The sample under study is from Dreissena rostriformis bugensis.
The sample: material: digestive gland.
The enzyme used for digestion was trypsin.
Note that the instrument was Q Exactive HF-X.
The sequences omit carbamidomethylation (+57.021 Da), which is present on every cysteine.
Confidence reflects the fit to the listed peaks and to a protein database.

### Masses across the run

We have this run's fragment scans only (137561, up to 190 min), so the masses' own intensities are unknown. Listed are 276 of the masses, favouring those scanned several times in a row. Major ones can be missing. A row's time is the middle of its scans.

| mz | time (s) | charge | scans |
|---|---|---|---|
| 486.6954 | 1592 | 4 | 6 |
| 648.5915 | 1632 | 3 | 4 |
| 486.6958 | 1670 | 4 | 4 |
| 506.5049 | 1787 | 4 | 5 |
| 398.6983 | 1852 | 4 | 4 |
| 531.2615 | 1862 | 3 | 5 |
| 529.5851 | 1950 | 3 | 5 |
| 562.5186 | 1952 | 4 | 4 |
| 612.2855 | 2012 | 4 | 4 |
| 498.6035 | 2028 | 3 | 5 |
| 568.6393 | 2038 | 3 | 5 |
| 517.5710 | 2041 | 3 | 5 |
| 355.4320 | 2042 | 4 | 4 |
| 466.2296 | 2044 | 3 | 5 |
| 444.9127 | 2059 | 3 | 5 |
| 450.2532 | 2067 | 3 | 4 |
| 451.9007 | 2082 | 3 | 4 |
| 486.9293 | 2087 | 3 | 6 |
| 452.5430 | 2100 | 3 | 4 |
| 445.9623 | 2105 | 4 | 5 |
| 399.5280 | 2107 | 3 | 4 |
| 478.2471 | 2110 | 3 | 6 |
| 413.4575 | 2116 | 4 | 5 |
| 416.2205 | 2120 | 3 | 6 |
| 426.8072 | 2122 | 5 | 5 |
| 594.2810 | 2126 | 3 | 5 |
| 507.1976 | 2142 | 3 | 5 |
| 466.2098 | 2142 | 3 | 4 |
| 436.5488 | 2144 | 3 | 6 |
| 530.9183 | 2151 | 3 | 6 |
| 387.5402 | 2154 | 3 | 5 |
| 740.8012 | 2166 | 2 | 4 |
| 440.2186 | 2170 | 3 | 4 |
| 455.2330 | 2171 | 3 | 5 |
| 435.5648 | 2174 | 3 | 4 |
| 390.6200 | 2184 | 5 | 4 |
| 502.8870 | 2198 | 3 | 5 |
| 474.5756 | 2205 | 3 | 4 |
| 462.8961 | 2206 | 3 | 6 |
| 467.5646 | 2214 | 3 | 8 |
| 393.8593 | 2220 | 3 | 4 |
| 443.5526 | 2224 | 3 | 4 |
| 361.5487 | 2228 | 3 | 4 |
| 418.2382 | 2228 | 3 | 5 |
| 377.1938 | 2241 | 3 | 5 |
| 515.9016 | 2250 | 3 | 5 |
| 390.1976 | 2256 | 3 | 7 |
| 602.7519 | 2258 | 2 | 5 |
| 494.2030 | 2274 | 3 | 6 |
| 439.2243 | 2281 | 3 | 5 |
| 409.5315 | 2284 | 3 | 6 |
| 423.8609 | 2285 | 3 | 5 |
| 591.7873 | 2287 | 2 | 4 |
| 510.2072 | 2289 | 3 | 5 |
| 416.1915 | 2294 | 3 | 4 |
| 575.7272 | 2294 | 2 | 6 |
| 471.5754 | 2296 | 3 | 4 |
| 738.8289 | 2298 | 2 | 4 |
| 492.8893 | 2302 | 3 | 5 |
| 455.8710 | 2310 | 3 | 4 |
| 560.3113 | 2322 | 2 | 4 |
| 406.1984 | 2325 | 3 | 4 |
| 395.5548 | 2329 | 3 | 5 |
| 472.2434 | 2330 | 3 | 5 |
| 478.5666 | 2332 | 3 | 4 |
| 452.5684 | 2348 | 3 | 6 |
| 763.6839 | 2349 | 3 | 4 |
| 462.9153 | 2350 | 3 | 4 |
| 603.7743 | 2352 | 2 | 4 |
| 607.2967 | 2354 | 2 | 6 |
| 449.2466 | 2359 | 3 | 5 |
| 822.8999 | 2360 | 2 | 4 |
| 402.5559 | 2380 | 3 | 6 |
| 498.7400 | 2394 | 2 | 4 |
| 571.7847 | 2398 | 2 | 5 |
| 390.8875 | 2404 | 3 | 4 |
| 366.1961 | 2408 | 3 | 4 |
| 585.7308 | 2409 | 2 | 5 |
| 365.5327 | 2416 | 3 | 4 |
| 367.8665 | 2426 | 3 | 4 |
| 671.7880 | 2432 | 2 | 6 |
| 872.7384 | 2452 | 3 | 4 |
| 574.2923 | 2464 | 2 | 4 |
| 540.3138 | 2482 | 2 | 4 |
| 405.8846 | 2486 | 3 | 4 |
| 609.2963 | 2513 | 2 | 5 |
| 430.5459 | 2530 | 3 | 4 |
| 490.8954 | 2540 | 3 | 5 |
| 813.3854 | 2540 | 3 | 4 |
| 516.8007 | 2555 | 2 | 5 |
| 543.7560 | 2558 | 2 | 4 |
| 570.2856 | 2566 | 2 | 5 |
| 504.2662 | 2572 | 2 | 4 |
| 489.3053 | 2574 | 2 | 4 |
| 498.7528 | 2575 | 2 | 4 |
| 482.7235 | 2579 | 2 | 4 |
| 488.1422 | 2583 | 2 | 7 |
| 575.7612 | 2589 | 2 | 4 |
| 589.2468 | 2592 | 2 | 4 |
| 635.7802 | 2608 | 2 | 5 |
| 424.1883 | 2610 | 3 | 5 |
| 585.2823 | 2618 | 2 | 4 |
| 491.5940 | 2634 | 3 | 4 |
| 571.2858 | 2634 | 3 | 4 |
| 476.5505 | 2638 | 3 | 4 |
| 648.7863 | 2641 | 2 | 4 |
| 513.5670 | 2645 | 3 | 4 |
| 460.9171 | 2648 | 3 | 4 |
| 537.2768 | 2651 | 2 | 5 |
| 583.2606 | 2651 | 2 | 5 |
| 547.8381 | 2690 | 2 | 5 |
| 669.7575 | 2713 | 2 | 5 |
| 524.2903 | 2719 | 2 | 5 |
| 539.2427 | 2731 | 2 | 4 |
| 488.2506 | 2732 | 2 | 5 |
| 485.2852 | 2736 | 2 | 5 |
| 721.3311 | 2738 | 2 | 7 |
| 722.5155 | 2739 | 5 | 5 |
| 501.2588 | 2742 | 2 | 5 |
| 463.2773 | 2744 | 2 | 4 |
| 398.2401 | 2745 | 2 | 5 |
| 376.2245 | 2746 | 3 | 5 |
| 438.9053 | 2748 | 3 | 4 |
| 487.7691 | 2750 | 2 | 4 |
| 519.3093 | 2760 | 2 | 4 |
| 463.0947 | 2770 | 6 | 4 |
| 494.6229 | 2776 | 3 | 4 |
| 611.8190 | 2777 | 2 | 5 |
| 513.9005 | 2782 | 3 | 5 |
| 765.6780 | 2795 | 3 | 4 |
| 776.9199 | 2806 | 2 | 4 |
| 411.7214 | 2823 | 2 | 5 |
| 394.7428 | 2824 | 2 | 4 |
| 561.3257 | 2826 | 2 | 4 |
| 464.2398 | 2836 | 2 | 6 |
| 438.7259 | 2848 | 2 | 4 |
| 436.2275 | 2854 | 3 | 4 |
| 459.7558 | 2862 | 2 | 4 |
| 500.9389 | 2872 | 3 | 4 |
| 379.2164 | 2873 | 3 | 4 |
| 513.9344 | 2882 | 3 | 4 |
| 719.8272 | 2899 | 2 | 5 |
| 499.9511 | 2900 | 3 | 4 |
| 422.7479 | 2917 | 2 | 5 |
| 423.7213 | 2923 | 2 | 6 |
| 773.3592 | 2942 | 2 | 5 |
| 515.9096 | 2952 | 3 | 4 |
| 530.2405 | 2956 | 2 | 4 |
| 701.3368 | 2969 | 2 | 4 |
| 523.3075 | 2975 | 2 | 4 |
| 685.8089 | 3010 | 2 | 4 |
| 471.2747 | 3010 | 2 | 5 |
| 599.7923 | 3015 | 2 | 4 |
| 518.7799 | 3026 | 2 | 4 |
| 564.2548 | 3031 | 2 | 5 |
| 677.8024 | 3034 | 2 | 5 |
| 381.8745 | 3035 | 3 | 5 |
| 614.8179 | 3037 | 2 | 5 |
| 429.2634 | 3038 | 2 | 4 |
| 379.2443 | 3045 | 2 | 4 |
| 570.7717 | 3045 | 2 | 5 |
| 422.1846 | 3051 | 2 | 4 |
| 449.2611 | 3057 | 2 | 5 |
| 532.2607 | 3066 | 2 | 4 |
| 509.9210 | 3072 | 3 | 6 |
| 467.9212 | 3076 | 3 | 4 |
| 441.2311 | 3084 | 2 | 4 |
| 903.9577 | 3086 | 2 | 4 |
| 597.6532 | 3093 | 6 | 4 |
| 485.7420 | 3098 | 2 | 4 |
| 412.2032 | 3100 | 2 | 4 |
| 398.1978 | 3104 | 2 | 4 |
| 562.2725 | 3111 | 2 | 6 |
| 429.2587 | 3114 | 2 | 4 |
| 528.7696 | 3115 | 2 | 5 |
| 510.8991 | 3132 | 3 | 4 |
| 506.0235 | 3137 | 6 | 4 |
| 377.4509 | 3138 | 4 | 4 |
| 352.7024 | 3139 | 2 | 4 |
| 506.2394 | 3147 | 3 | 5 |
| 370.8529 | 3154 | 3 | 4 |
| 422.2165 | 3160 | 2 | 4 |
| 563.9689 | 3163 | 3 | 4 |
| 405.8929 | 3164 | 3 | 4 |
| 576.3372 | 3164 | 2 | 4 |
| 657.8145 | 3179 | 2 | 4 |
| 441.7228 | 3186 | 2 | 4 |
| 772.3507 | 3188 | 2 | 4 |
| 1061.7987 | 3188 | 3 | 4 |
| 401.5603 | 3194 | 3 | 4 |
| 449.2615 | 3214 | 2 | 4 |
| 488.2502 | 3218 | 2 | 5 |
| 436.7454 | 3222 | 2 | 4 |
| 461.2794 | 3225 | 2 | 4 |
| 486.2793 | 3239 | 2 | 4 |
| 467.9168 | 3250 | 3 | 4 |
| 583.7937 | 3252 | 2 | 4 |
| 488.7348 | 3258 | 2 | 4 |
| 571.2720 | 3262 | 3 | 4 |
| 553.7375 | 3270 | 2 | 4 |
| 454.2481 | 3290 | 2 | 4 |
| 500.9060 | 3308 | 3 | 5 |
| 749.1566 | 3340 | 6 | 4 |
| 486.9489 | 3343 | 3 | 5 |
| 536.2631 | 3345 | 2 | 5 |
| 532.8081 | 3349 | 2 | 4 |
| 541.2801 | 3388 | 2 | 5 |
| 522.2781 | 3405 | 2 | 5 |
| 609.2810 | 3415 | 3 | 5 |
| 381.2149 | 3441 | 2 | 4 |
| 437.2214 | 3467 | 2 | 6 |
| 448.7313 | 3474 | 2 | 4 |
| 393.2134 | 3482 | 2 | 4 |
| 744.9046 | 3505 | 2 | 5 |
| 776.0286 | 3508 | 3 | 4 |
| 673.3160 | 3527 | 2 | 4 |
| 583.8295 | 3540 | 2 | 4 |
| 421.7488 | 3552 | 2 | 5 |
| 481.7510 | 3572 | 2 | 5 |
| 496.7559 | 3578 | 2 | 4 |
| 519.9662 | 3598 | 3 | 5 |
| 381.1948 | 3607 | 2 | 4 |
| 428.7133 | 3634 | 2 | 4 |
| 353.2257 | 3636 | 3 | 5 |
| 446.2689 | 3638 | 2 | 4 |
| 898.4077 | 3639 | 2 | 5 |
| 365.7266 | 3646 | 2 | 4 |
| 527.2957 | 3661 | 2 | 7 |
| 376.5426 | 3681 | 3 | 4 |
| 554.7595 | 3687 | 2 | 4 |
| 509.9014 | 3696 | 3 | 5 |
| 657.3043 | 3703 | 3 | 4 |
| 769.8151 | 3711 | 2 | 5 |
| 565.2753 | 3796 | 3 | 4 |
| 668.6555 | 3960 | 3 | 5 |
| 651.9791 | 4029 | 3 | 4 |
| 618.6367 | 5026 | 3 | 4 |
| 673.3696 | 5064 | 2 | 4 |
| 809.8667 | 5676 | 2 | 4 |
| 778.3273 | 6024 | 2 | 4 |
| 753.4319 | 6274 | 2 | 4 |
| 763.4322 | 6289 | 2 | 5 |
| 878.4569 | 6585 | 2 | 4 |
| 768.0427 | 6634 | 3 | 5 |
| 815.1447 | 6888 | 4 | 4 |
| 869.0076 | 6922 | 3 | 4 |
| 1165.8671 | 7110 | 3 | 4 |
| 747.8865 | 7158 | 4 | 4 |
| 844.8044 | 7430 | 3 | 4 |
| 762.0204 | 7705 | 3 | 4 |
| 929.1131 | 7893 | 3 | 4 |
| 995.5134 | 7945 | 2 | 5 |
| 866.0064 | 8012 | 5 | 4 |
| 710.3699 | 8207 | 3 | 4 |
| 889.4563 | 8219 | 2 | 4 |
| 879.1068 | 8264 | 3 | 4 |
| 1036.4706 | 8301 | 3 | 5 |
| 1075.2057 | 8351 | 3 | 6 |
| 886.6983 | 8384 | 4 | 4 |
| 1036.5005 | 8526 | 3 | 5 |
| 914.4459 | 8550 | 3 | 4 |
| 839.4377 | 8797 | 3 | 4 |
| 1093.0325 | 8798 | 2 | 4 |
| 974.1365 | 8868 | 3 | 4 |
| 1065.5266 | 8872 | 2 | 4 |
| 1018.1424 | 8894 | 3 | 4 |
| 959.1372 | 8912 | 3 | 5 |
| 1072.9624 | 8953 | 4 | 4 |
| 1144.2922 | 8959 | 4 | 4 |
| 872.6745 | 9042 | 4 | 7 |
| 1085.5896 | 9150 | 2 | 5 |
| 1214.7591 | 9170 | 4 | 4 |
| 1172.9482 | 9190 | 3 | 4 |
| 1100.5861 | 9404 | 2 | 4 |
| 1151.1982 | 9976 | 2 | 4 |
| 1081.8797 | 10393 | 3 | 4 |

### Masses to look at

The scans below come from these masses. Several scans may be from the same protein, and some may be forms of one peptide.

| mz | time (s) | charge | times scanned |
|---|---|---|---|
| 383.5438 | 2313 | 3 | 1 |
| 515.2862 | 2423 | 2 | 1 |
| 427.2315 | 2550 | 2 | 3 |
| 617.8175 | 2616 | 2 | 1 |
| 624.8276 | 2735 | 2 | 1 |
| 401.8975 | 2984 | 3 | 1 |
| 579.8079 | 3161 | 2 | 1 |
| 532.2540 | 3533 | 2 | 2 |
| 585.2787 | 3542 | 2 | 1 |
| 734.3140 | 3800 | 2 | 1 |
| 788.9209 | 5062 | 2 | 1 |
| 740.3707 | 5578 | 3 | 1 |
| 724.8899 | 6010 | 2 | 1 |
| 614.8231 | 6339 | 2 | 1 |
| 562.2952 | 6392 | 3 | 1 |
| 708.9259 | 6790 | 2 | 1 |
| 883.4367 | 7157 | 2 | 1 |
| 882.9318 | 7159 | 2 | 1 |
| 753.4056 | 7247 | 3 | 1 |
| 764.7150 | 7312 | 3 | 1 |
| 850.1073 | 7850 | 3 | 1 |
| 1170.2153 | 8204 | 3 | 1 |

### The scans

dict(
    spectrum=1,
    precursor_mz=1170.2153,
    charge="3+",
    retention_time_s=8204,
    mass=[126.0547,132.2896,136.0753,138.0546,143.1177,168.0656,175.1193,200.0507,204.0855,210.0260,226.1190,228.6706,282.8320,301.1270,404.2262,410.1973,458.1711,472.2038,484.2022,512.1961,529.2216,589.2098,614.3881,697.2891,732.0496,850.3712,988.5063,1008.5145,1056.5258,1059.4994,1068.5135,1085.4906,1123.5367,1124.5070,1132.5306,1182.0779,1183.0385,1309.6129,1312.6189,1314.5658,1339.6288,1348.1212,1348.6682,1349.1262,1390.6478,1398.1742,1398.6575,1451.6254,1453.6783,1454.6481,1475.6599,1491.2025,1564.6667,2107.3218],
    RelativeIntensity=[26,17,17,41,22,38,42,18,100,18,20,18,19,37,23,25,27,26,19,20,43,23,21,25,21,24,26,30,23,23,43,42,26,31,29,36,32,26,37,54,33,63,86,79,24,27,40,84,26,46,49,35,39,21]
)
Rank 1: GLDNEGQVANFVETEQIVIHNDTSCSFVQTR picked at isotope +1
Est. probability: 0.60
Competing matches: GLDNEGQ(deam)VANFVETEQIVIHNDTSCSFVQTR [0.15]; GLDN(deam)EGQVANFVETEQIVIHNDTSCSFVQTR [0.10]
Either deamidation, or the instrument picked a heavier isotope.
Source protein: Phosphatidylinositol-3-phosphatase SAC1 (DPMN_170007, A0A9D4DXT4, Dreissena polymorpha)
Fragments explained for the first candidate: 143.1177 a2, 175.1193 y1, 404.2262 y3, 472.2038 internal-LDNE, 512.1961 b5-NH3, 529.2216 b5, 697.2891 b7-NH3, 1059.4994 y18-NH3++, 1085.4906 y9, 1123.5367 y19-H2O++, 1132.5306 y19++, 1182.0779 y20++, 1312.6189 y22++, 1314.5658 y11, 1339.6288 y23-NH3++, 1348.1212 y23++, 1451.6254 y12

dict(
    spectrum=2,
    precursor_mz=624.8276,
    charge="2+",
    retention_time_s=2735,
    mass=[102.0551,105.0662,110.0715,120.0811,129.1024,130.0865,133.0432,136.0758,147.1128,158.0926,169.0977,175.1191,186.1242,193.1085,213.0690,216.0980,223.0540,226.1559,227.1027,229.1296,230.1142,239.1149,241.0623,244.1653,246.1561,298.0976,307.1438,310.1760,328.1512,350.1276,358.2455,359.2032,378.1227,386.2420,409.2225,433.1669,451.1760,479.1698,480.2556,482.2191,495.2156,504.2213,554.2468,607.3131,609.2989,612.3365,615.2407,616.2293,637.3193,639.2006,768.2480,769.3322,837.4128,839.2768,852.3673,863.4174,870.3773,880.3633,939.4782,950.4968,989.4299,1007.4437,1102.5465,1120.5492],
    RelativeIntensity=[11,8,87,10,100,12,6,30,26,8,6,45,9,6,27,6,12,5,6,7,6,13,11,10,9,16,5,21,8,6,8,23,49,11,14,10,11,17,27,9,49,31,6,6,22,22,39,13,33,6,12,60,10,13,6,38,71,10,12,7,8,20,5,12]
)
Rank 1: KGSLPEPSE(me)YK
Est. probability: 0.85
Competing matches: anything else [0.15]
Source protein: Signal recognition particle 14 kDa protein (DPMN_086559, A0A9D4KS39, Dreissena polymorpha)
Peaks accounted for: 102.0551 imm. E, 129.1024 y1-H2O, 130.0865 y1-NH3, 136.0758 imm. Y, 147.1128 y1, 169.0977 b2-NH3, 186.1242 b2, 310.1760 y2, 358.2455 a4, 386.2420 b4, 612.3365 b6, 637.3193 y5, 863.4174 y7, 939.4782 b9, 1102.5465 b10, 1120.5492 y10

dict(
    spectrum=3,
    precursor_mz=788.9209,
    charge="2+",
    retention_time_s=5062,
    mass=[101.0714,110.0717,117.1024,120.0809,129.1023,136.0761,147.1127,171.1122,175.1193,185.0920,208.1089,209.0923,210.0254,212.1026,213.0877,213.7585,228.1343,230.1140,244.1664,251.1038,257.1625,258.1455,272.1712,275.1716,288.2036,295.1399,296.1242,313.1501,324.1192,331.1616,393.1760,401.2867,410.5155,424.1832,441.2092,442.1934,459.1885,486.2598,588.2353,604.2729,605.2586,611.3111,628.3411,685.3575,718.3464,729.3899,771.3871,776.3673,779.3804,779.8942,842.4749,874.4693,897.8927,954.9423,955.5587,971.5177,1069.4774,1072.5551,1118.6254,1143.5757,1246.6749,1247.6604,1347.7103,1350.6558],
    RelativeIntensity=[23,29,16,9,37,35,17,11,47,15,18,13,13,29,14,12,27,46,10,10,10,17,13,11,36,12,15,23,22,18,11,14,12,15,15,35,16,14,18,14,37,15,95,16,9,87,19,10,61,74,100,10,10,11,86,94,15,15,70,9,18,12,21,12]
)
Rank 1: QTTQYIITPGGEIR
Est. probability: 0.99
Source protein: Uncharacterized protein (DPMN_043307, A0A9D4HXQ2, Dreissena polymorpha)
Peaks accounted for: 101.0714 a1, 136.0761 imm. Y, 175.1193 y1, 212.1026 b2-H2O, 213.0877 b2-NH3, 230.1140 b2, 288.2036 y2, 313.1501 b3-H2O, 331.1616 b3, 393.1760 internal-TQY, 441.2092 b4-H2O, 442.1934 b4-NH3, 604.2729 b5-H2O, 605.2586 b5-NH3, 611.3111 y6-NH3, 628.3411 y6, 718.3464 b6-NH3, 729.3899 y7, 842.4749 y8, 955.5587 y9, 1118.6254 y10, 1143.5757 b11-NH3, 1246.6749 y11

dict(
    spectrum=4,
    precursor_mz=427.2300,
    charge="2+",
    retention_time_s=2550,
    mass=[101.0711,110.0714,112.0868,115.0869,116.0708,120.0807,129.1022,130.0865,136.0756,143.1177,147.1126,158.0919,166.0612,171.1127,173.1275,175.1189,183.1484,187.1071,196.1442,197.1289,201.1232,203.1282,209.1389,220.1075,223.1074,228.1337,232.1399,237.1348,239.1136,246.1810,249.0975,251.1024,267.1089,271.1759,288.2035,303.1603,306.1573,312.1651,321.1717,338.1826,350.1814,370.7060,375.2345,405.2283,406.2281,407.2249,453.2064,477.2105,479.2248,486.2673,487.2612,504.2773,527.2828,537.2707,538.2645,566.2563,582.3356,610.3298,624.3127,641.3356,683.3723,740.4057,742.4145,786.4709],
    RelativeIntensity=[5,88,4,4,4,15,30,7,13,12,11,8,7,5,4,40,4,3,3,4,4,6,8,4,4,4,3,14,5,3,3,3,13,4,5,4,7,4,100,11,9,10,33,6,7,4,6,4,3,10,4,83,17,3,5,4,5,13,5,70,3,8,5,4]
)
Rank 1: (ac)-AVHESLR
Est. probability: 0.99
Source protein: Phosphatidylinositol-3-phosphatase SAC1 (DPMN_170007, A0A9D4DXT4, Dreissena polymorpha)
Peaks accounted for: 110.0714 imm. H, 112.0868 imm. R-NH3, 158.0919 y1-NH3, 173.1275 internal-SL-CO, 175.1189 y1, 201.1232 internal-SL, 209.1389 internal-VH-CO, 237.1348 internal-VH, 239.1136 internal-HE-CO, 249.0975 internal-HE-H2O, 267.1089 internal-HE, 271.1759 y2-NH3, 288.2035 y2, 312.1651 y5-H2O++, 321.1717 y5++, 350.1814 b3, 370.7060 y6++, 375.2345 y3, 453.2064 internal-VHES, 479.2248 b4, 486.2673 y4-H2O, 504.2773 y4, 538.2645 a5, 566.2563 b5, 624.3127 y5-NH3, 641.3356 y5, 740.4057 y6

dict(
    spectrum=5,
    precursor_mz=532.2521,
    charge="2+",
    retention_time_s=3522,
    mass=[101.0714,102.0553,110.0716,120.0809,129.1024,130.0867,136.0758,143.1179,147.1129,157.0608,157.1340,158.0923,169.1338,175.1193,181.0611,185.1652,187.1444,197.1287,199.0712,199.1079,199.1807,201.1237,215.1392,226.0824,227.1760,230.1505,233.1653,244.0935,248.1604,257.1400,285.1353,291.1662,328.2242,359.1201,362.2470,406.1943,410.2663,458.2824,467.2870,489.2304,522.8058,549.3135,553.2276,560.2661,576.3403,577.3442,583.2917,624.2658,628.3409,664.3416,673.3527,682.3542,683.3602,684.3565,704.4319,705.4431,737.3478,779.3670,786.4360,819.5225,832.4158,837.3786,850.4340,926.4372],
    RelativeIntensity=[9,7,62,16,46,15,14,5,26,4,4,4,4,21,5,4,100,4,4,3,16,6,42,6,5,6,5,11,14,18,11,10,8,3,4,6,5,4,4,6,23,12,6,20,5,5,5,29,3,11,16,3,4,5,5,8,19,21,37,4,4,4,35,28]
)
Rank 1: HFDDQVFR
Est. probability: 0.98
Source protein: Phosphatidylinositol-3-phosphatase SAC1 (DPMN_170007, A0A9D4DXT4, Dreissena polymorpha)
Peaks accounted for: 101.0714 imm. Q, 110.0716 imm. H, 120.0809 imm. F, 158.0923 y1-NH3, 175.1193 y1, 257.1400 a2, 285.1353 b2, 359.1201 internal-DDQ, 549.3135 y4, 664.3416 y5, 779.3670 y6, 926.4372 y7
Likely interfering peptide: TILIAM(ox)DGSK [z=2] - 147.1129 y1, 215.1392 b2, 291.1662 y3, 328.2242 b3, 406.1943 y4, 553.2276 y5, 624.2658 y6, 737.3478 y7, 850.4340 y8

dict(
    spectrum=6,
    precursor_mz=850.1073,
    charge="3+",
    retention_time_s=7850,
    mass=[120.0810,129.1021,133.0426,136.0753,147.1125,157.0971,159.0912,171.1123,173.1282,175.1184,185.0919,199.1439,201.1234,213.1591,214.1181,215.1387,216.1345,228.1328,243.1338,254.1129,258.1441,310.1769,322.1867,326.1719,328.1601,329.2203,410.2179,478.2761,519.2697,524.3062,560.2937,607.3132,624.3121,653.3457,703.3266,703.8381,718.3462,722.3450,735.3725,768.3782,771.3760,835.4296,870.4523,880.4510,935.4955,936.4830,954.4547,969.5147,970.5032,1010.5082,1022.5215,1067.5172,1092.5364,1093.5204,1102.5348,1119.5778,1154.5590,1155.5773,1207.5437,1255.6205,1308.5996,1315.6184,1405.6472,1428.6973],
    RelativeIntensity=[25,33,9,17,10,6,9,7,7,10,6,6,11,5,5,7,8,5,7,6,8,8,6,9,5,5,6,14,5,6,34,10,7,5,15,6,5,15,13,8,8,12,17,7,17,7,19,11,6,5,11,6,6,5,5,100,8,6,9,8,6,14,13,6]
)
Rank 1: KQFGYFVVSSDGIPSSLQEGVFR picked at isotope +1
Est. probability: 0.90
Source protein: Phosphatidylinositol-3-phosphatase SAC1 (DPMN_170007, A0A9D4DXT4, Dreissena polymorpha)
Peaks accounted for: 120.0810 b2-H2O++, 129.1021 internal-GV-CO, 136.0753 imm. Y, 157.0971 internal-GV, 171.1123 internal-GI, 173.1282 internal-SL-CO, 175.1184 y1, 185.0919 internal-PS, 199.1439 internal-VV, 201.1234 internal-SL, 322.1867 y2, 478.2761 y4, 560.2937 y10++, 607.3132 y5, 624.3121 b5, 718.3462 y6-NH3, 735.3725 y6, 771.3760 b6, 870.4523 b7, 880.4510 y17-NH3++, 935.4955 y8, 969.5147 b8, 1022.5215 y9, 1102.5348 y10-NH3, 1119.5778 y10, 1315.6184 b12, 1428.6973 b13

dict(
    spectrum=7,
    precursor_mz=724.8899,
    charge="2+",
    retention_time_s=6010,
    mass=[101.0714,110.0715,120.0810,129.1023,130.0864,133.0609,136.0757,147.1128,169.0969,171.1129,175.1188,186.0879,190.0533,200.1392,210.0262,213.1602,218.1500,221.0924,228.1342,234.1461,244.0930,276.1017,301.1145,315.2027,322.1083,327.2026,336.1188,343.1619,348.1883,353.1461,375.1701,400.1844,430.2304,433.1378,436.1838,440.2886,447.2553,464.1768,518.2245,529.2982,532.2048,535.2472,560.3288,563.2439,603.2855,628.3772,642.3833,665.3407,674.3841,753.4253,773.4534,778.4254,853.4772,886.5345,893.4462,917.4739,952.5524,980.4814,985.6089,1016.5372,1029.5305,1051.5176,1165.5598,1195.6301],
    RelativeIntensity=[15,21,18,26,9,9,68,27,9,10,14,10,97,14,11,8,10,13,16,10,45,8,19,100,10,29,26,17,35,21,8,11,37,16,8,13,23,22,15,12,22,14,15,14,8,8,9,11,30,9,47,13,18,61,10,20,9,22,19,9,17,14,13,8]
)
Rank 1: YGDQVIVNLVNSK
Est. probability: 0.99
Source protein: Phosphatidylinositol-3-phosphatase SAC1 (DPMN_170007, A0A9D4DXT4, Dreissena polymorpha)
Peaks accounted for: 101.0714 imm. Q, 129.1023 y1-H2O, 130.0864 y1-NH3, 136.0757 imm. Y, 147.1128 y1, 221.0924 b2, 234.1461 y2, 301.1145 internal-GDQ, 327.2026 internal-IVN, 336.1188 b3, 343.1619 internal-DQV, 348.1883 y3, 400.1844 internal-GDQV, 430.2304 y4-NH3, 436.1838 a4, 440.2886 internal-QVIV, 447.2553 y4, 464.1768 b4, 563.2439 b5, 674.3841 y6, 773.4534 y7, 886.5345 y8, 985.6089 y9

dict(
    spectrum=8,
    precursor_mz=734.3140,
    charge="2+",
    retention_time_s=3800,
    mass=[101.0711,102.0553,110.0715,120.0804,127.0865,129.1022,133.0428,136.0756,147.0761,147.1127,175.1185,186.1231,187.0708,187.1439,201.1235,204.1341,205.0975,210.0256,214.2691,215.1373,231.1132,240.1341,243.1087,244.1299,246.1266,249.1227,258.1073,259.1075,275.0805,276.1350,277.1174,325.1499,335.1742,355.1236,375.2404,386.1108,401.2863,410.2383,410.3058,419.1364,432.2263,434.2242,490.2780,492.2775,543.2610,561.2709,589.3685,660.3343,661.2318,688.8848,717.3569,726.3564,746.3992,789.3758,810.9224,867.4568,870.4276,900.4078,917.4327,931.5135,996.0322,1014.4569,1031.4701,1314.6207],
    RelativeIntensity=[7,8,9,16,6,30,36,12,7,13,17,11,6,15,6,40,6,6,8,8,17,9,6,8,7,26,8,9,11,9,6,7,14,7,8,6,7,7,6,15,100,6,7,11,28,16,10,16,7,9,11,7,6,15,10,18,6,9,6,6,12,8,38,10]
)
Rank 1: EFCNQEVEPMGK
Est. probability: 0.99
Source protein: ubiquitinyl hydrolase 1 (DPMN_071732, A0A9D4BW01, Dreissena polymorpha)
Peaks accounted for: 101.0711 imm. Q, 102.0553 a1, 120.0804 imm. F, 129.1022 y1-H2O, 133.0428 imm. C(cam), 147.1127 y1, 186.1231 y2-H2O, 204.1341 y2, 243.1087 internal-NQ, 249.1227 a2, 258.1073 internal-QE, 259.1075 b2-H2O, 275.0805 internal-CN, 277.1174 b2, 335.1742 y3, 419.1364 b3-H2O, 432.2263 y4, 543.2610 y5-H2O, 561.2709 y5, 660.3343 y6, 661.2318 b5-H2O, 789.3758 y7, 900.4078 y8-NH3, 917.4327 y8, 1014.4569 y9-NH3, 1031.4701 y9

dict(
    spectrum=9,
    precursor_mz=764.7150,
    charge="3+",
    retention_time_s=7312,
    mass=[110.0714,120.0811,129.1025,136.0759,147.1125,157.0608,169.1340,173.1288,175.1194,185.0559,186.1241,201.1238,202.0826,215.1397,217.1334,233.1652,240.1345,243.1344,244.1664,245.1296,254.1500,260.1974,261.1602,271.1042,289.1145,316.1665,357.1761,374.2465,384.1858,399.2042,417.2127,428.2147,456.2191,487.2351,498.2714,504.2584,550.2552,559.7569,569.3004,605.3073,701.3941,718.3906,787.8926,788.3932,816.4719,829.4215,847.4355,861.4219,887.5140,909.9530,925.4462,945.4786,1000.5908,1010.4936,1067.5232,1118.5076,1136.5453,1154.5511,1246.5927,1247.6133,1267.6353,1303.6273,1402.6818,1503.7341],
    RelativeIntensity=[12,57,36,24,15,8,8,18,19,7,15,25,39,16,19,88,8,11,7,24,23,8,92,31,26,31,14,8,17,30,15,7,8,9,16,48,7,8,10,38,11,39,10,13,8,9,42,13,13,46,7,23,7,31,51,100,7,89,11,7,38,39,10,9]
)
Rank 1: SNSIAPFATVGKPTCGFFFSR picked at isotope +1
Est. probability: 0.99
Source protein: Uncharacterized protein (DPMN_043307, A0A9D4HXQ2, Dreissena polymorpha)
Peaks accounted for: 120.0811 imm. F, 175.1194 y1, 185.0559 b2-NH3, 202.0826 b2, 271.1042 b3-H2O, 289.1145 b3, 316.1665 internal-APF, 384.1858 b4-H2O, 417.2127 internal-PFAT, 487.2351 internal-KPTC, 559.7569 y9++, 787.8926 y14++, 788.3932 b8, 861.4219 y15++, 909.9530 y16++, 945.4786 y17++, 1118.5076 y9, 1246.5927 y10, 1303.6273 y11, 1402.6818 y12, 1503.7341 y13

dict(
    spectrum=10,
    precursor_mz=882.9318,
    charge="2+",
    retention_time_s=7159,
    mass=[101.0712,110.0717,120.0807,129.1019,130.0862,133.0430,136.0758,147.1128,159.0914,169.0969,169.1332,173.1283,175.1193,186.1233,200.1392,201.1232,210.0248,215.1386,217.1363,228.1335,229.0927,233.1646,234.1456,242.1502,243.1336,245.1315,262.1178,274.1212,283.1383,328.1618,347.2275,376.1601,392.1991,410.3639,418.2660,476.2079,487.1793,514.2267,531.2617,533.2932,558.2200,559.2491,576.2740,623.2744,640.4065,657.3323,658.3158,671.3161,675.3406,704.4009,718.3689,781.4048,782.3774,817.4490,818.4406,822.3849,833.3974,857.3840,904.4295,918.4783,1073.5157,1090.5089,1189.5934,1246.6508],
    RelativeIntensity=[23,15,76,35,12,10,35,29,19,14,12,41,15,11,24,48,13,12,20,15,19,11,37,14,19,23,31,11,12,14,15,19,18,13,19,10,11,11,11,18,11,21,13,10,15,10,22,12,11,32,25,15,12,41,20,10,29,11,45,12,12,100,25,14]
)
Rank 1: SLFNNVWADNADAISK
Est. probability: 0.99
Source protein: Phosphatidylinositol-3-phosphatase SAC1 (DPMN_170007, A0A9D4DXT4, Dreissena polymorpha)
Peaks accounted for: 120.0807 imm. F, 129.1019 y1-H2O, 130.0862 y1-NH3, 147.1128 y1, 159.0914 imm. W, 173.1283 a2, 201.1232 b2, 229.0927 internal-NN, 234.1456 y2, 262.1178 internal-FN, 328.1618 internal-NNV, 347.2275 y3, 376.1601 internal-FNN, 418.2660 y4, 533.2932 y5, 559.2491 b5-NH3, 576.2740 b5, 657.3323 b6-H2O, 658.3158 b6-NH3, 675.3406 b6, 718.3689 y7, 833.3974 y8, 904.4295 y9, 1090.5089 y10, 1189.5934 y11

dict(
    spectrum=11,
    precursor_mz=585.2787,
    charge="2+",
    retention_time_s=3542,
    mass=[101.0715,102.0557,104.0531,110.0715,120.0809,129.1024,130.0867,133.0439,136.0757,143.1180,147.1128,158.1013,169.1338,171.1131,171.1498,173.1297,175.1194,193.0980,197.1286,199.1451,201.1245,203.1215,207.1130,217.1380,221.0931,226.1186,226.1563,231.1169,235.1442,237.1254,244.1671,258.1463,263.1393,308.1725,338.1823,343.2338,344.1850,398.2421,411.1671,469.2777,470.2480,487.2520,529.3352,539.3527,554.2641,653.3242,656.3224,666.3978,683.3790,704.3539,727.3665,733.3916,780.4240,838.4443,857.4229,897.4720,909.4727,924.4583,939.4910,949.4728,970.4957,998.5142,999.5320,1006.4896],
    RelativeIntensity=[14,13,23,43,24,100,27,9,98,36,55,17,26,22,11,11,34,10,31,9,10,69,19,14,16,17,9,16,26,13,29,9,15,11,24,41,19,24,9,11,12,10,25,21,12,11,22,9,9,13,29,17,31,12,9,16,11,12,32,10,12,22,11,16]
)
Rank 1: YGSEFVDQPK
Est. probability: 0.90
Source protein: Phosphatidylinositol-3-phosphatase SAC1 (DPMN_170007, A0A9D4DXT4, Dreissena polymorpha)
Peaks accounted for: 101.0715 imm. Q, 102.0557 imm. E, 120.0809 imm. F, 129.1024 y1-H2O, 130.0867 y1-NH3, 136.0757 imm. Y, 147.1128 y1, 193.0980 a2, 221.0931 b2, 226.1563 y2-H2O, 244.1671 y2, 487.2520 y4, 733.3916 y6, 949.4728 y8, 1006.4896 y9

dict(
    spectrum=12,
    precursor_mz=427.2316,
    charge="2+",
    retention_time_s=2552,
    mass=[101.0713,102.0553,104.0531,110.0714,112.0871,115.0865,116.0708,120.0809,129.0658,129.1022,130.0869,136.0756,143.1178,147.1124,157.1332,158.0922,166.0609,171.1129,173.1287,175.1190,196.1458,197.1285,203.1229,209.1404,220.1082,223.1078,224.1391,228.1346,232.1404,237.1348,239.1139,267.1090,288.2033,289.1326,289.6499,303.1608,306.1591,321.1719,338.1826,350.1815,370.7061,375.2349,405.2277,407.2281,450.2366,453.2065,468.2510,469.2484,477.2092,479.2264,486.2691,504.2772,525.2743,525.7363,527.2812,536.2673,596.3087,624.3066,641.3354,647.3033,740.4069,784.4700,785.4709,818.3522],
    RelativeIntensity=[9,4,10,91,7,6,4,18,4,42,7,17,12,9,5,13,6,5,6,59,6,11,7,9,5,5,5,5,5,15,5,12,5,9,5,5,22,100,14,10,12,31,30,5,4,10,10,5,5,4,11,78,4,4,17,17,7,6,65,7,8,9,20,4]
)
The same precursor as scan 4 and at about the same time. Recurring here: that scan's y1, y2, y3, y4, y5, y5++, y6 and y6++.
Rank 1: (ac)-AVHESLR
Est. probability: 0.99
Source protein: Phosphatidylinositol-3-phosphatase SAC1 (DPMN_170007, A0A9D4DXT4, Dreissena polymorpha)
Peaks accounted for: 102.0553 imm. E, 110.0714 imm. H, 112.0871 imm. R-NH3, 158.0922 y1-NH3, 175.1190 y1, 209.1404 internal-VH-CO, 237.1348 internal-VH, 239.1139 internal-HE-CO, 267.1090 internal-HE, 288.2033 y2, 321.1719 y5++, 350.1815 b3, 370.7061 y6++, 375.2349 y3, 453.2065 internal-VHES, 479.2264 b4, 486.2691 y4-H2O, 504.2772 y4, 624.3066 y5-NH3, 641.3354 y5, 740.4069 y6

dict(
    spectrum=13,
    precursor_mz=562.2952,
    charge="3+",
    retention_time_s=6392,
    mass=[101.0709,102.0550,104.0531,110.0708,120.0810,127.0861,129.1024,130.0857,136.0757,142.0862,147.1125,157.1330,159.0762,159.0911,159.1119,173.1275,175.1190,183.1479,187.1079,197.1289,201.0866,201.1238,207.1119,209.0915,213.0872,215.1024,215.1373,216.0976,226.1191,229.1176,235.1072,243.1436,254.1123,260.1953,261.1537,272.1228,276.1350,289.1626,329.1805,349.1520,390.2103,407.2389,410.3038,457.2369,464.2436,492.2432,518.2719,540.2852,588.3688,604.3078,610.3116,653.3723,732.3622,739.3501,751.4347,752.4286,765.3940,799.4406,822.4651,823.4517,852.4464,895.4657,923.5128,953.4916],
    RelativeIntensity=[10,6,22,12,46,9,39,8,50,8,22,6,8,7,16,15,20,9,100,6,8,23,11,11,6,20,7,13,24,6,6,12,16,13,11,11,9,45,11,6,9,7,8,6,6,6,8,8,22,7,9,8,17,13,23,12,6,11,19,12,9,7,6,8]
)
Rank 1: DVNKFQMAYTNLLK
Est. probability: 0.99
Source protein: Signal recognition particle 14 kDa protein (DPMN_086559, A0A9D4KS39, Dreissena polymorpha)
Peaks accounted for: 101.0709 imm. Q, 104.0531 imm. M, 120.0810 imm. F, 129.1024 y1-H2O, 130.0857 y1-NH3, 136.0757 imm. Y, 147.1125 y1, 187.1079 a2, 207.1119 internal-AY-CO, 215.1024 b2, 216.0976 internal-TN, 235.1072 internal-AY, 243.1436 internal-NK, 260.1953 y2, 276.1350 internal-FQ, 329.1805 internal-TNL, 390.2103 internal-NKF, 457.2369 b4, 492.2432 internal-YTNL, 518.2719 internal-NKFQ, 588.3688 y5, 604.3078 b5, 732.3622 b6, 751.4347 y6, 822.4651 y7

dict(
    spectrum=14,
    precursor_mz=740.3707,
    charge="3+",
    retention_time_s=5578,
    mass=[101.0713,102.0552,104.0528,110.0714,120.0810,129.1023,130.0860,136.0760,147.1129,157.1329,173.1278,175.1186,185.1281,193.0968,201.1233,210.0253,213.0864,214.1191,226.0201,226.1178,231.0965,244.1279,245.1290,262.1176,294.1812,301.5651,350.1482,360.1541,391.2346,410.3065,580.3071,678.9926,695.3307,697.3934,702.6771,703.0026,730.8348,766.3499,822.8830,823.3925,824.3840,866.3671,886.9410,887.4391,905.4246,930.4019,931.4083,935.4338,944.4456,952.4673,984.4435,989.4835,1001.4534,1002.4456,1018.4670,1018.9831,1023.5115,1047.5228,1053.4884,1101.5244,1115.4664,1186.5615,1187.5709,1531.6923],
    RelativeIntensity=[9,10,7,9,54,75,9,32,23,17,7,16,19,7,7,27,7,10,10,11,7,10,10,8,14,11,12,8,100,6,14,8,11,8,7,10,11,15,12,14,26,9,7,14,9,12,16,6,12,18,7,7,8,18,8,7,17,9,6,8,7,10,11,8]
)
Rank 1: IAFDKLSEEYAKEDEIYR
Est. probability: 0.99
Source protein: ubiquitinyl hydrolase 1 (DPMN_071732, A0A9D4BW01, Dreissena polymorpha)
Peaks accounted for: 102.0552 imm. E, 120.0810 imm. F, 136.0760 imm. Y, 157.1329 a2, 175.1186 y1, 185.1281 b2, 580.3071 y4, 678.9926 y16+++, 695.3307 y5, 766.3499 y12++, 822.8830 y13++, 824.3840 y6, 886.9410 y14++, 887.4391 b8-NH3, 935.4338 y7-NH3, 944.4456 y15++, 952.4673 y7, 1023.5115 y8, 1053.4884 y17++, 1186.5615 y9, 1187.5709 y9 13C, 1531.6923 y12

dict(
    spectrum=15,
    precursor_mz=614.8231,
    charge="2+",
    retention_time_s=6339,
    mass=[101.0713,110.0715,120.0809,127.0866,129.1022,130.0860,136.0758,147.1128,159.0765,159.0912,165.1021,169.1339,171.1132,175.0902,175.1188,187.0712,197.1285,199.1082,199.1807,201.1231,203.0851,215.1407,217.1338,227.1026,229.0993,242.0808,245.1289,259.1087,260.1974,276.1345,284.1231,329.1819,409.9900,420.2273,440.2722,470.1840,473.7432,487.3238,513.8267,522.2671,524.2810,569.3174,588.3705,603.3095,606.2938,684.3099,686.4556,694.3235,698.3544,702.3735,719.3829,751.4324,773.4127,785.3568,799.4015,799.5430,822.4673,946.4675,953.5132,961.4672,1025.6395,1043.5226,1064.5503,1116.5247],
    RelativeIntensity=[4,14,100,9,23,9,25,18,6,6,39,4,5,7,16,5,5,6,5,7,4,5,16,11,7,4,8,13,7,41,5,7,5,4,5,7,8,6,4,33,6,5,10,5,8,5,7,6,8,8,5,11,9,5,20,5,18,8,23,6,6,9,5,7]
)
Against scan 13, the neutral mass is about 456.23 Da lighter. The peaks in common include scan 13's y1, y2, y5, y6 and y7. Moved by the same mass: scan 13's b6 to 276.1345 (b2 here).
Rank 1: FQMAYTNLLK
Est. probability: 0.99
Source protein: Signal recognition particle 14 kDa protein (DPMN_086559, A0A9D4KS39, Dreissena polymorpha)
Peaks accounted for: 101.0713 imm. Q, 120.0809 imm. F, 129.1022 y1-H2O, 130.0860 y1-NH3, 136.0758 imm. Y, 147.1128 y1, 259.1087 b2-NH3, 260.1974 y2, 276.1345 b2, 329.1819 internal-TNL, 487.3238 y4, 588.3705 y5, 751.4324 y6, 822.4673 y7, 953.5132 y8, 1064.5503 y9-NH3
Likely interfering peptide: HSMNPFDEIAVEEAVR [z=3] - 175.1188 y1, 470.1840 b4, 603.3095 y5, 702.3735 y6, 773.4127 y7

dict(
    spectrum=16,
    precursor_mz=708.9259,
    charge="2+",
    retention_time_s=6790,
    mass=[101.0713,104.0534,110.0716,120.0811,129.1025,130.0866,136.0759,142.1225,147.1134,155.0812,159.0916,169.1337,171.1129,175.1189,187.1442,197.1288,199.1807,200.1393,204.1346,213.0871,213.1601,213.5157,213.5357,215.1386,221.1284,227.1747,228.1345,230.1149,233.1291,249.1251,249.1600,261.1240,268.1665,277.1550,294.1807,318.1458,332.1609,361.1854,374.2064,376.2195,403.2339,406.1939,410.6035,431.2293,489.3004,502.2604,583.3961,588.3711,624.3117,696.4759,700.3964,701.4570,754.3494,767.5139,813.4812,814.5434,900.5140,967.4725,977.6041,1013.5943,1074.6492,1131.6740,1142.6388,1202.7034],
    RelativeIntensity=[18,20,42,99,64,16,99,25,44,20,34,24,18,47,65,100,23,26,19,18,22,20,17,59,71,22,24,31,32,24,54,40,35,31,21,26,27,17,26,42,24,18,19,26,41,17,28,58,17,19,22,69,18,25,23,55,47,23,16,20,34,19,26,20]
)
Rank 1: LTAGPYLIVITQK
Est. probability: 0.99
Source protein: Phosphatidylinositol-3-phosphatase SAC1 (DPMN_170007, A0A9D4DXT4, Dreissena polymorpha)
Peaks accounted for: 101.0713 imm. Q, 129.1025 y1-H2O, 130.0866 y1-NH3, 136.0759 imm. Y, 147.1134 y1, 187.1442 a2, 197.1288 b2-H2O, 215.1386 b2, 230.1149 internal-TAG, 268.1665 b3-H2O, 318.1458 internal-GPY, 374.2064 internal-PYL, 376.2195 y3, 431.2293 internal-GPYL, 489.3004 y4, 588.3711 y5, 701.4570 y6, 814.5434 y7, 977.6041 y8, 1074.6492 y9, 1131.6740 y10, 1202.7034 y11

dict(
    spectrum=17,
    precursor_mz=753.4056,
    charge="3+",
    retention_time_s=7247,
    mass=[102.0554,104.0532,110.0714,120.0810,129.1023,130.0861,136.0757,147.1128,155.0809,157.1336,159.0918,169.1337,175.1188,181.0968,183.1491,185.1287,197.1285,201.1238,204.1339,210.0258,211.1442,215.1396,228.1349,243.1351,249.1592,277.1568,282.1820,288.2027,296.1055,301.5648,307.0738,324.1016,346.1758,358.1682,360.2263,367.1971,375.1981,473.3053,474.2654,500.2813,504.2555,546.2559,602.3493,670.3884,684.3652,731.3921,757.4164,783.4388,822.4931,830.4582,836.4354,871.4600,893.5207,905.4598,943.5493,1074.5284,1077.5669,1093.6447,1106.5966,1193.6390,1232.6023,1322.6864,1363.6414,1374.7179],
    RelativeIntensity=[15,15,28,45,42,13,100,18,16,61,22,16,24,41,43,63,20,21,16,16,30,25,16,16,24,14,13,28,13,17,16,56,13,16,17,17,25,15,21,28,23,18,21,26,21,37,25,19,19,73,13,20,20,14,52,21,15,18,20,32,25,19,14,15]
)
Rank 1: YCLPVLHGFVSINSPVVNNK picked at isotope +1
Est. probability: 0.90
Source protein: Phosphatidylinositol-3-phosphatase SAC1 (DPMN_170007, A0A9D4DXT4, Dreissena polymorpha)
Peaks accounted for: 110.0714 imm. H, 120.0810 imm. F, 129.1023 y1-H2O, 130.0861 y1-NH3, 136.0757 imm. Y, 147.1128 y1, 296.1055 a2, 324.1016 b2, 358.1682 y3-NH3, 375.1981 y3, 474.2654 y4, 670.3884 y6, 757.4164 y7, 871.4600 y8, 1374.7179 y13

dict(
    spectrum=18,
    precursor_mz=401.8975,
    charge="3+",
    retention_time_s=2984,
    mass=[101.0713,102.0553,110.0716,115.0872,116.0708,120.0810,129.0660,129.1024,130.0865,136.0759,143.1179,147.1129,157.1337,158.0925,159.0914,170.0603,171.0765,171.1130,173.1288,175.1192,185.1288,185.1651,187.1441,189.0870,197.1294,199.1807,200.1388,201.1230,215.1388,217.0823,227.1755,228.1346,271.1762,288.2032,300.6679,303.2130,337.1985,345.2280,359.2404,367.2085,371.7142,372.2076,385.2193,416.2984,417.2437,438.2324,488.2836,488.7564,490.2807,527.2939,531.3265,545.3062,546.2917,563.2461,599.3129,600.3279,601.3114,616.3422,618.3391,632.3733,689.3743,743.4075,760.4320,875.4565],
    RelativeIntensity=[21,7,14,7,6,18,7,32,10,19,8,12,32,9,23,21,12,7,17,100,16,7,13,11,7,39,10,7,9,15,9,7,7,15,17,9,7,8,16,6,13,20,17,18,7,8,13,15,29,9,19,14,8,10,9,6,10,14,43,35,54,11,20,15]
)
Rank 1: LLTDQTDLKR picked at isotope +1
Est. probability: 0.99
Source protein: ubiquitinyl hydrolase 1 (DPMN_071732, A0A9D4BW01, Dreissena polymorpha)
Peaks accounted for: 101.0713 imm. Q, 158.0925 y1-NH3, 175.1192 y1, 199.1807 a2, 200.1388 y3-NH3++, 227.1755 b2, 303.2130 y2, 371.7142 y6-H2O++, 372.2076 y6-NH3++, 416.2984 y3, 438.2324 y7++, 488.7564 y8++, 531.3265 y4, 632.3733 y5, 743.4075 y6-NH3, 760.4320 y6, 875.4565 y7

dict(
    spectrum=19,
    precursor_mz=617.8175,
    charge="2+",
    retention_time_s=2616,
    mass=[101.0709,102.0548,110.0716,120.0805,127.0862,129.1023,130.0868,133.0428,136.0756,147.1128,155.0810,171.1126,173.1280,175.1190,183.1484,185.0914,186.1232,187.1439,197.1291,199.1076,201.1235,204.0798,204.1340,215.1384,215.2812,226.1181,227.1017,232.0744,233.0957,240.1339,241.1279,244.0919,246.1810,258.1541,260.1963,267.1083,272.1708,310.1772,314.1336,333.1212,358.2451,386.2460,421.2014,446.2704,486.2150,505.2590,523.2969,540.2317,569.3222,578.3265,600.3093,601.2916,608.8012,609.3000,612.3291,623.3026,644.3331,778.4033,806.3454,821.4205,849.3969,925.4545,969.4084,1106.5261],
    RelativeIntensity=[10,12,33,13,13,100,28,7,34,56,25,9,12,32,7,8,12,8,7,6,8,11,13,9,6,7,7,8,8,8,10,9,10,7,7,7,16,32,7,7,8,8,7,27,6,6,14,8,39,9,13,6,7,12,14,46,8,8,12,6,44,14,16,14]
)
Compared with scan 2, this peptide measures about 14.02 Da lighter. Recurring here: scan 2's b2, b4, b6, y1 and y2. Moved by the same mass: scan 2's b9 to 925.4545, y5 to 623.3026, y7 to 849.3969, y10 to 1106.5261.
Rank 1: KGSLPEPSEYK
Est. probability: 0.99
Source protein: Signal recognition particle 14 kDa protein (DPMN_086559, A0A9D4KS39, Dreissena polymorpha)
Peaks accounted for: 102.0548 imm. E, 129.1023 y1-H2O, 130.0868 y1-NH3, 136.0756 imm. Y, 147.1128 y1, 186.1232 b2, 310.1772 y2, 314.1336 internal-EPS, 358.2451 a4, 386.2460 b4, 421.2014 y3-H2O, 540.2317 internal-PEPSE, 609.3000 precursor-NH3++, 612.3291 b6, 623.3026 y5, 778.4033 b8-H2O, 849.3969 y7, 925.4545 b9, 1106.5261 y10

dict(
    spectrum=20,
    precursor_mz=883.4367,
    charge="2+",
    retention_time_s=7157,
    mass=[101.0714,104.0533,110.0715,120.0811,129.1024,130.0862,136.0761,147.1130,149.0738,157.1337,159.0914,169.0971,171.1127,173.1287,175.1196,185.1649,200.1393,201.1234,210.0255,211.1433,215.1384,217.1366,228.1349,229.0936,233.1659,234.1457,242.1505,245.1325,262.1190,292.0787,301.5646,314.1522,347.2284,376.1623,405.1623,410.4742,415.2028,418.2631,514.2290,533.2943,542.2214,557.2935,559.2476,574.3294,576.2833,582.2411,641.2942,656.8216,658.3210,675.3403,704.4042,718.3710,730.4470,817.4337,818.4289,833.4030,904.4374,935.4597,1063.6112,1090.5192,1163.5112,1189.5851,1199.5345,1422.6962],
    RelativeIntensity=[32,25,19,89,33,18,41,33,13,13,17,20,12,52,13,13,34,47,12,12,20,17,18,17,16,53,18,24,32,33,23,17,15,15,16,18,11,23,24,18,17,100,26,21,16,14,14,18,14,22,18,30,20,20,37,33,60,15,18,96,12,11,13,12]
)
Rank 1: SLFNNVWADNADAISK picked at isotope +1
Est. probability: 0.99
Source protein: Phosphatidylinositol-3-phosphatase SAC1 (DPMN_170007, A0A9D4DXT4, Dreissena polymorpha)
Peaks accounted for: 120.0811 imm. F, 129.1024 y1-H2O, 130.0862 y1-NH3, 147.1130 y1, 159.0914 imm. W, 173.1287 a2, 201.1234 b2, 229.0936 internal-NN, 234.1457 y2, 262.1190 internal-FN, 347.2284 y3, 376.1623 internal-FNN, 418.2631 y4, 533.2943 y5, 559.2476 b5-NH3, 576.2833 b5, 658.3210 b6-NH3, 675.3403 b6, 718.3710 y7, 833.4030 y8, 904.4374 y9, 1090.5192 y10, 1189.5851 y11

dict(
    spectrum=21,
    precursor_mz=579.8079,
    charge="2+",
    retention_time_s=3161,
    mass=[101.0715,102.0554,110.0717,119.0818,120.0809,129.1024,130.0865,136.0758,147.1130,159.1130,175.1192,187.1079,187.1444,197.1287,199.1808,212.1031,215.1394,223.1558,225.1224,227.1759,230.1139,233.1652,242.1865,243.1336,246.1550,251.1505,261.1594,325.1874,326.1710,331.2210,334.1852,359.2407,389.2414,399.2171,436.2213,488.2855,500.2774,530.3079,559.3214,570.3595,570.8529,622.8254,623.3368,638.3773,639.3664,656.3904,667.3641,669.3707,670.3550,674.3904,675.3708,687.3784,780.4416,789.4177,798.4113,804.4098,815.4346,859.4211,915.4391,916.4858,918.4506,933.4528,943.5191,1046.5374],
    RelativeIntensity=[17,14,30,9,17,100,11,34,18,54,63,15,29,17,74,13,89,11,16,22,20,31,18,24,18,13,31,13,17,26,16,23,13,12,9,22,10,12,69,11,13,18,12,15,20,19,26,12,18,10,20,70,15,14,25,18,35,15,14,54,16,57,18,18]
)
Rank 1: ELTQQAELAR
Est. probability: 0.99
Source protein: Phosphatidylinositol-3-phosphatase SAC1 (DPMN_170007, A0A9D4DXT4, Dreissena polymorpha)
Peaks accounted for: 101.0715 imm. Q, 102.0554 a1, 175.1192 y1, 215.1394 a2, 225.1224 b2-H2O, 243.1336 b2, 246.1550 y2, 326.1710 b3-H2O, 359.2407 y3, 399.2171 y7-H2O++, 488.2855 y4, 559.3214 y5, 669.3707 y6-H2O, 670.3550 y6-NH3, 687.3784 y6, 798.4113 y7-NH3, 815.4346 y7, 916.4858 y8

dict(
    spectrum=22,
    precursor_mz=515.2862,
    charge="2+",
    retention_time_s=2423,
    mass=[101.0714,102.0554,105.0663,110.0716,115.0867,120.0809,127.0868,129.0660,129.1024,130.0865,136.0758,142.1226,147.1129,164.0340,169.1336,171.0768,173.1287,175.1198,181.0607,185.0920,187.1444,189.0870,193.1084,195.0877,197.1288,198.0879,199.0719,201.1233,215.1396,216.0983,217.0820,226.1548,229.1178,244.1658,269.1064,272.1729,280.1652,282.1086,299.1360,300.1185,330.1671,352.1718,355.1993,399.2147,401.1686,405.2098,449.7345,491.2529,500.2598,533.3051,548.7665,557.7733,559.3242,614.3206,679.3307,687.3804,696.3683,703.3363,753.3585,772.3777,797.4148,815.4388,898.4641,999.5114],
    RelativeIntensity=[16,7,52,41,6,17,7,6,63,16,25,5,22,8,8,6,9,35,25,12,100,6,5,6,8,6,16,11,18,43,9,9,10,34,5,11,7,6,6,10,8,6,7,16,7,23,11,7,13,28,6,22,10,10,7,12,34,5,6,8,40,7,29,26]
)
Against scan 21, this peptide measures about 129.04 Da lighter. The peaks in common include scan 21's y1, y5, y6 and y7.
Rank 1: LTQQAELAR
Est. probability: 0.50
Competing matches: TLTANREPK [0.05]; anything else [0.45]
The evidence is split between these peptides.
Source protein: Phosphatidylinositol-3-phosphatase SAC1 (DPMN_170007, A0A9D4DXT4, Dreissena polymorpha), if the peptide is right
Fragments explained for the first candidate: 101.0714 imm. Q, 102.0554 imm. E, 175.1198 y1, 187.1444 a2, 197.1288 b2-H2O, 215.1396 b2, 280.1652 y5++, 399.2147 y7-H2O++, 559.3242 y5, 687.3804 y6, 815.4388 y7

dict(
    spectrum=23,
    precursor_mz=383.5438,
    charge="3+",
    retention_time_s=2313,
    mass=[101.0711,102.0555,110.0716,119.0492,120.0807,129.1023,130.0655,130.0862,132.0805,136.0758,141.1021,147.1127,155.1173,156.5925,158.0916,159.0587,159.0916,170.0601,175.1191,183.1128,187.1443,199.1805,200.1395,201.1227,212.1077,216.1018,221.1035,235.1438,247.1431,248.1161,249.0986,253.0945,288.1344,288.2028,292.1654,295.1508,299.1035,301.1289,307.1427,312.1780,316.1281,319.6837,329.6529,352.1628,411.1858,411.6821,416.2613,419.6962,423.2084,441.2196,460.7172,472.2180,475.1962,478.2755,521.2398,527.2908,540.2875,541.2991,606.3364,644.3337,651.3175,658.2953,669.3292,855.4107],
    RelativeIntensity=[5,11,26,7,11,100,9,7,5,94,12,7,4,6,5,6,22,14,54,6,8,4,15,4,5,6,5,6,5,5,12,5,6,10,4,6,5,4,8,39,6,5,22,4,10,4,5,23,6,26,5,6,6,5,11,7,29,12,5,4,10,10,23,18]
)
Rank 1: none found

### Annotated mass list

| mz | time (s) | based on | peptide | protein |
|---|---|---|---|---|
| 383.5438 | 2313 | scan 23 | unknown | - |
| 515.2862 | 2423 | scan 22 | LTQQAELAR (uncertain) | Phosphatidylinositol-3-phosphatase SAC1 (A0A9D4DXT4), if the peptide is right |
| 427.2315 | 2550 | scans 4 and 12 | (ac)-AVHESLR | Phosphatidylinositol-3-phosphatase SAC1 (A0A9D4DXT4) |
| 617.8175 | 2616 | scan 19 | KGSLPEPSEYK | Signal recognition particle 14 kDa protein (A0A9D4KS39) |
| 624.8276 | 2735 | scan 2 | KGSLPEPSE(me)YK | Signal recognition particle 14 kDa protein (A0A9D4KS39) |
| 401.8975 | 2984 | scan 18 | LLTDQTDLKR picked at isotope +1 | ubiquitinyl hydrolase 1 (A0A9D4BW01) |
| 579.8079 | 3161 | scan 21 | ELTQQAELAR | Phosphatidylinositol-3-phosphatase SAC1 (A0A9D4DXT4) |
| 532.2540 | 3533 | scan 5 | HFDDQVFR | Phosphatidylinositol-3-phosphatase SAC1 (A0A9D4DXT4) |
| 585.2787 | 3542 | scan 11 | YGSEFVDQPK | Phosphatidylinositol-3-phosphatase SAC1 (A0A9D4DXT4) |
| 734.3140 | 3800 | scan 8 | EFCNQEVEPMGK | ubiquitinyl hydrolase 1 (A0A9D4BW01) |
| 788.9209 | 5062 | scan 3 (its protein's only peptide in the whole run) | QTTQYIITPGGEIR | Uncharacterized protein (A0A9D4HXQ2) (rests on one peptide) |
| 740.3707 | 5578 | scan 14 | IAFDKLSEEYAKEDEIYR | ubiquitinyl hydrolase 1 (A0A9D4BW01) |
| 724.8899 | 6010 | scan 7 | YGDQVIVNLVNSK | Phosphatidylinositol-3-phosphatase SAC1 (A0A9D4DXT4) |
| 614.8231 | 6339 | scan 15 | FQMAYTNLLK | Signal recognition particle 14 kDa protein (A0A9D4KS39) |
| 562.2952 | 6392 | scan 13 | DVNKFQMAYTNLLK | Signal recognition particle 14 kDa protein (A0A9D4KS39) |
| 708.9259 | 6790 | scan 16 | LTAGPYLIVITQK | Phosphatidylinositol-3-phosphatase SAC1 (A0A9D4DXT4) |
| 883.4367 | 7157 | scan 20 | SLFNNVWADNADAISK picked at isotope +1 | Phosphatidylinositol-3-phosphatase SAC1 (A0A9D4DXT4) |
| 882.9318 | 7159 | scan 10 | SLFNNVWADNADAISK | Phosphatidylinositol-3-phosphatase SAC1 (A0A9D4DXT4) |
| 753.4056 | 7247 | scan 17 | YCLPVLHGFVSINSPVVNNK picked at isotope +1 | Phosphatidylinositol-3-phosphatase SAC1 (A0A9D4DXT4) |
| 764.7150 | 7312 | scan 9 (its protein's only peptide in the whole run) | SNSIAPFATVGKPTCGFFFSR picked at isotope +1 | Uncharacterized protein (A0A9D4HXQ2) (rests on one peptide) |
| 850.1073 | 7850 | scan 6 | KQFGYFVVSSDGIPSSLQEGVFR picked at isotope +1 | Phosphatidylinositol-3-phosphatase SAC1 (A0A9D4DXT4) |
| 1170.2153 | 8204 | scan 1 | GLDNEGQVANFVETEQIVIHNDTSCSFVQTR picked at isotope +1 (uncertain) | Phosphatidylinositol-3-phosphatase SAC1 (A0A9D4DXT4) |

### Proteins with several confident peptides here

- Scans 1, 4, 5, 6, 7, 10, 11, 12, 16, 17, 20 and 21: 10 peptides of Phosphatidylinositol-3-phosphatase SAC1 (DPMN_170007, A0A9D4DXT4, Dreissena polymorpha). These scans cover residues 2-8, 65-77, 174-203, 226-256, 289-309, 362-384, 430-445 and 571-580 of its 589 residues. Scan 22 may belong here too.
- Scans 2, 13, 15 and 19: 3 peptides of Signal recognition particle 14 kDa protein (DPMN_086559, A0A9D4KS39, Dreissena polymorpha). These scans cover residues 43-53 and 73-86 of its 108 residues.
- Scans 3 and 9: 2 peptides of Uncharacterized protein (DPMN_043307, A0A9D4HXQ2, Dreissena polymorpha). These scans cover residues 82-95 and 97-117 of its 141 residues.
- Scans 8, 14 and 18: 3 peptides of ubiquitinyl hydrolase 1 (DPMN_071732, A0A9D4BW01, Dreissena polymorpha). These scans cover residues 39-56, 92-101 and 190-201 of its 259 residues.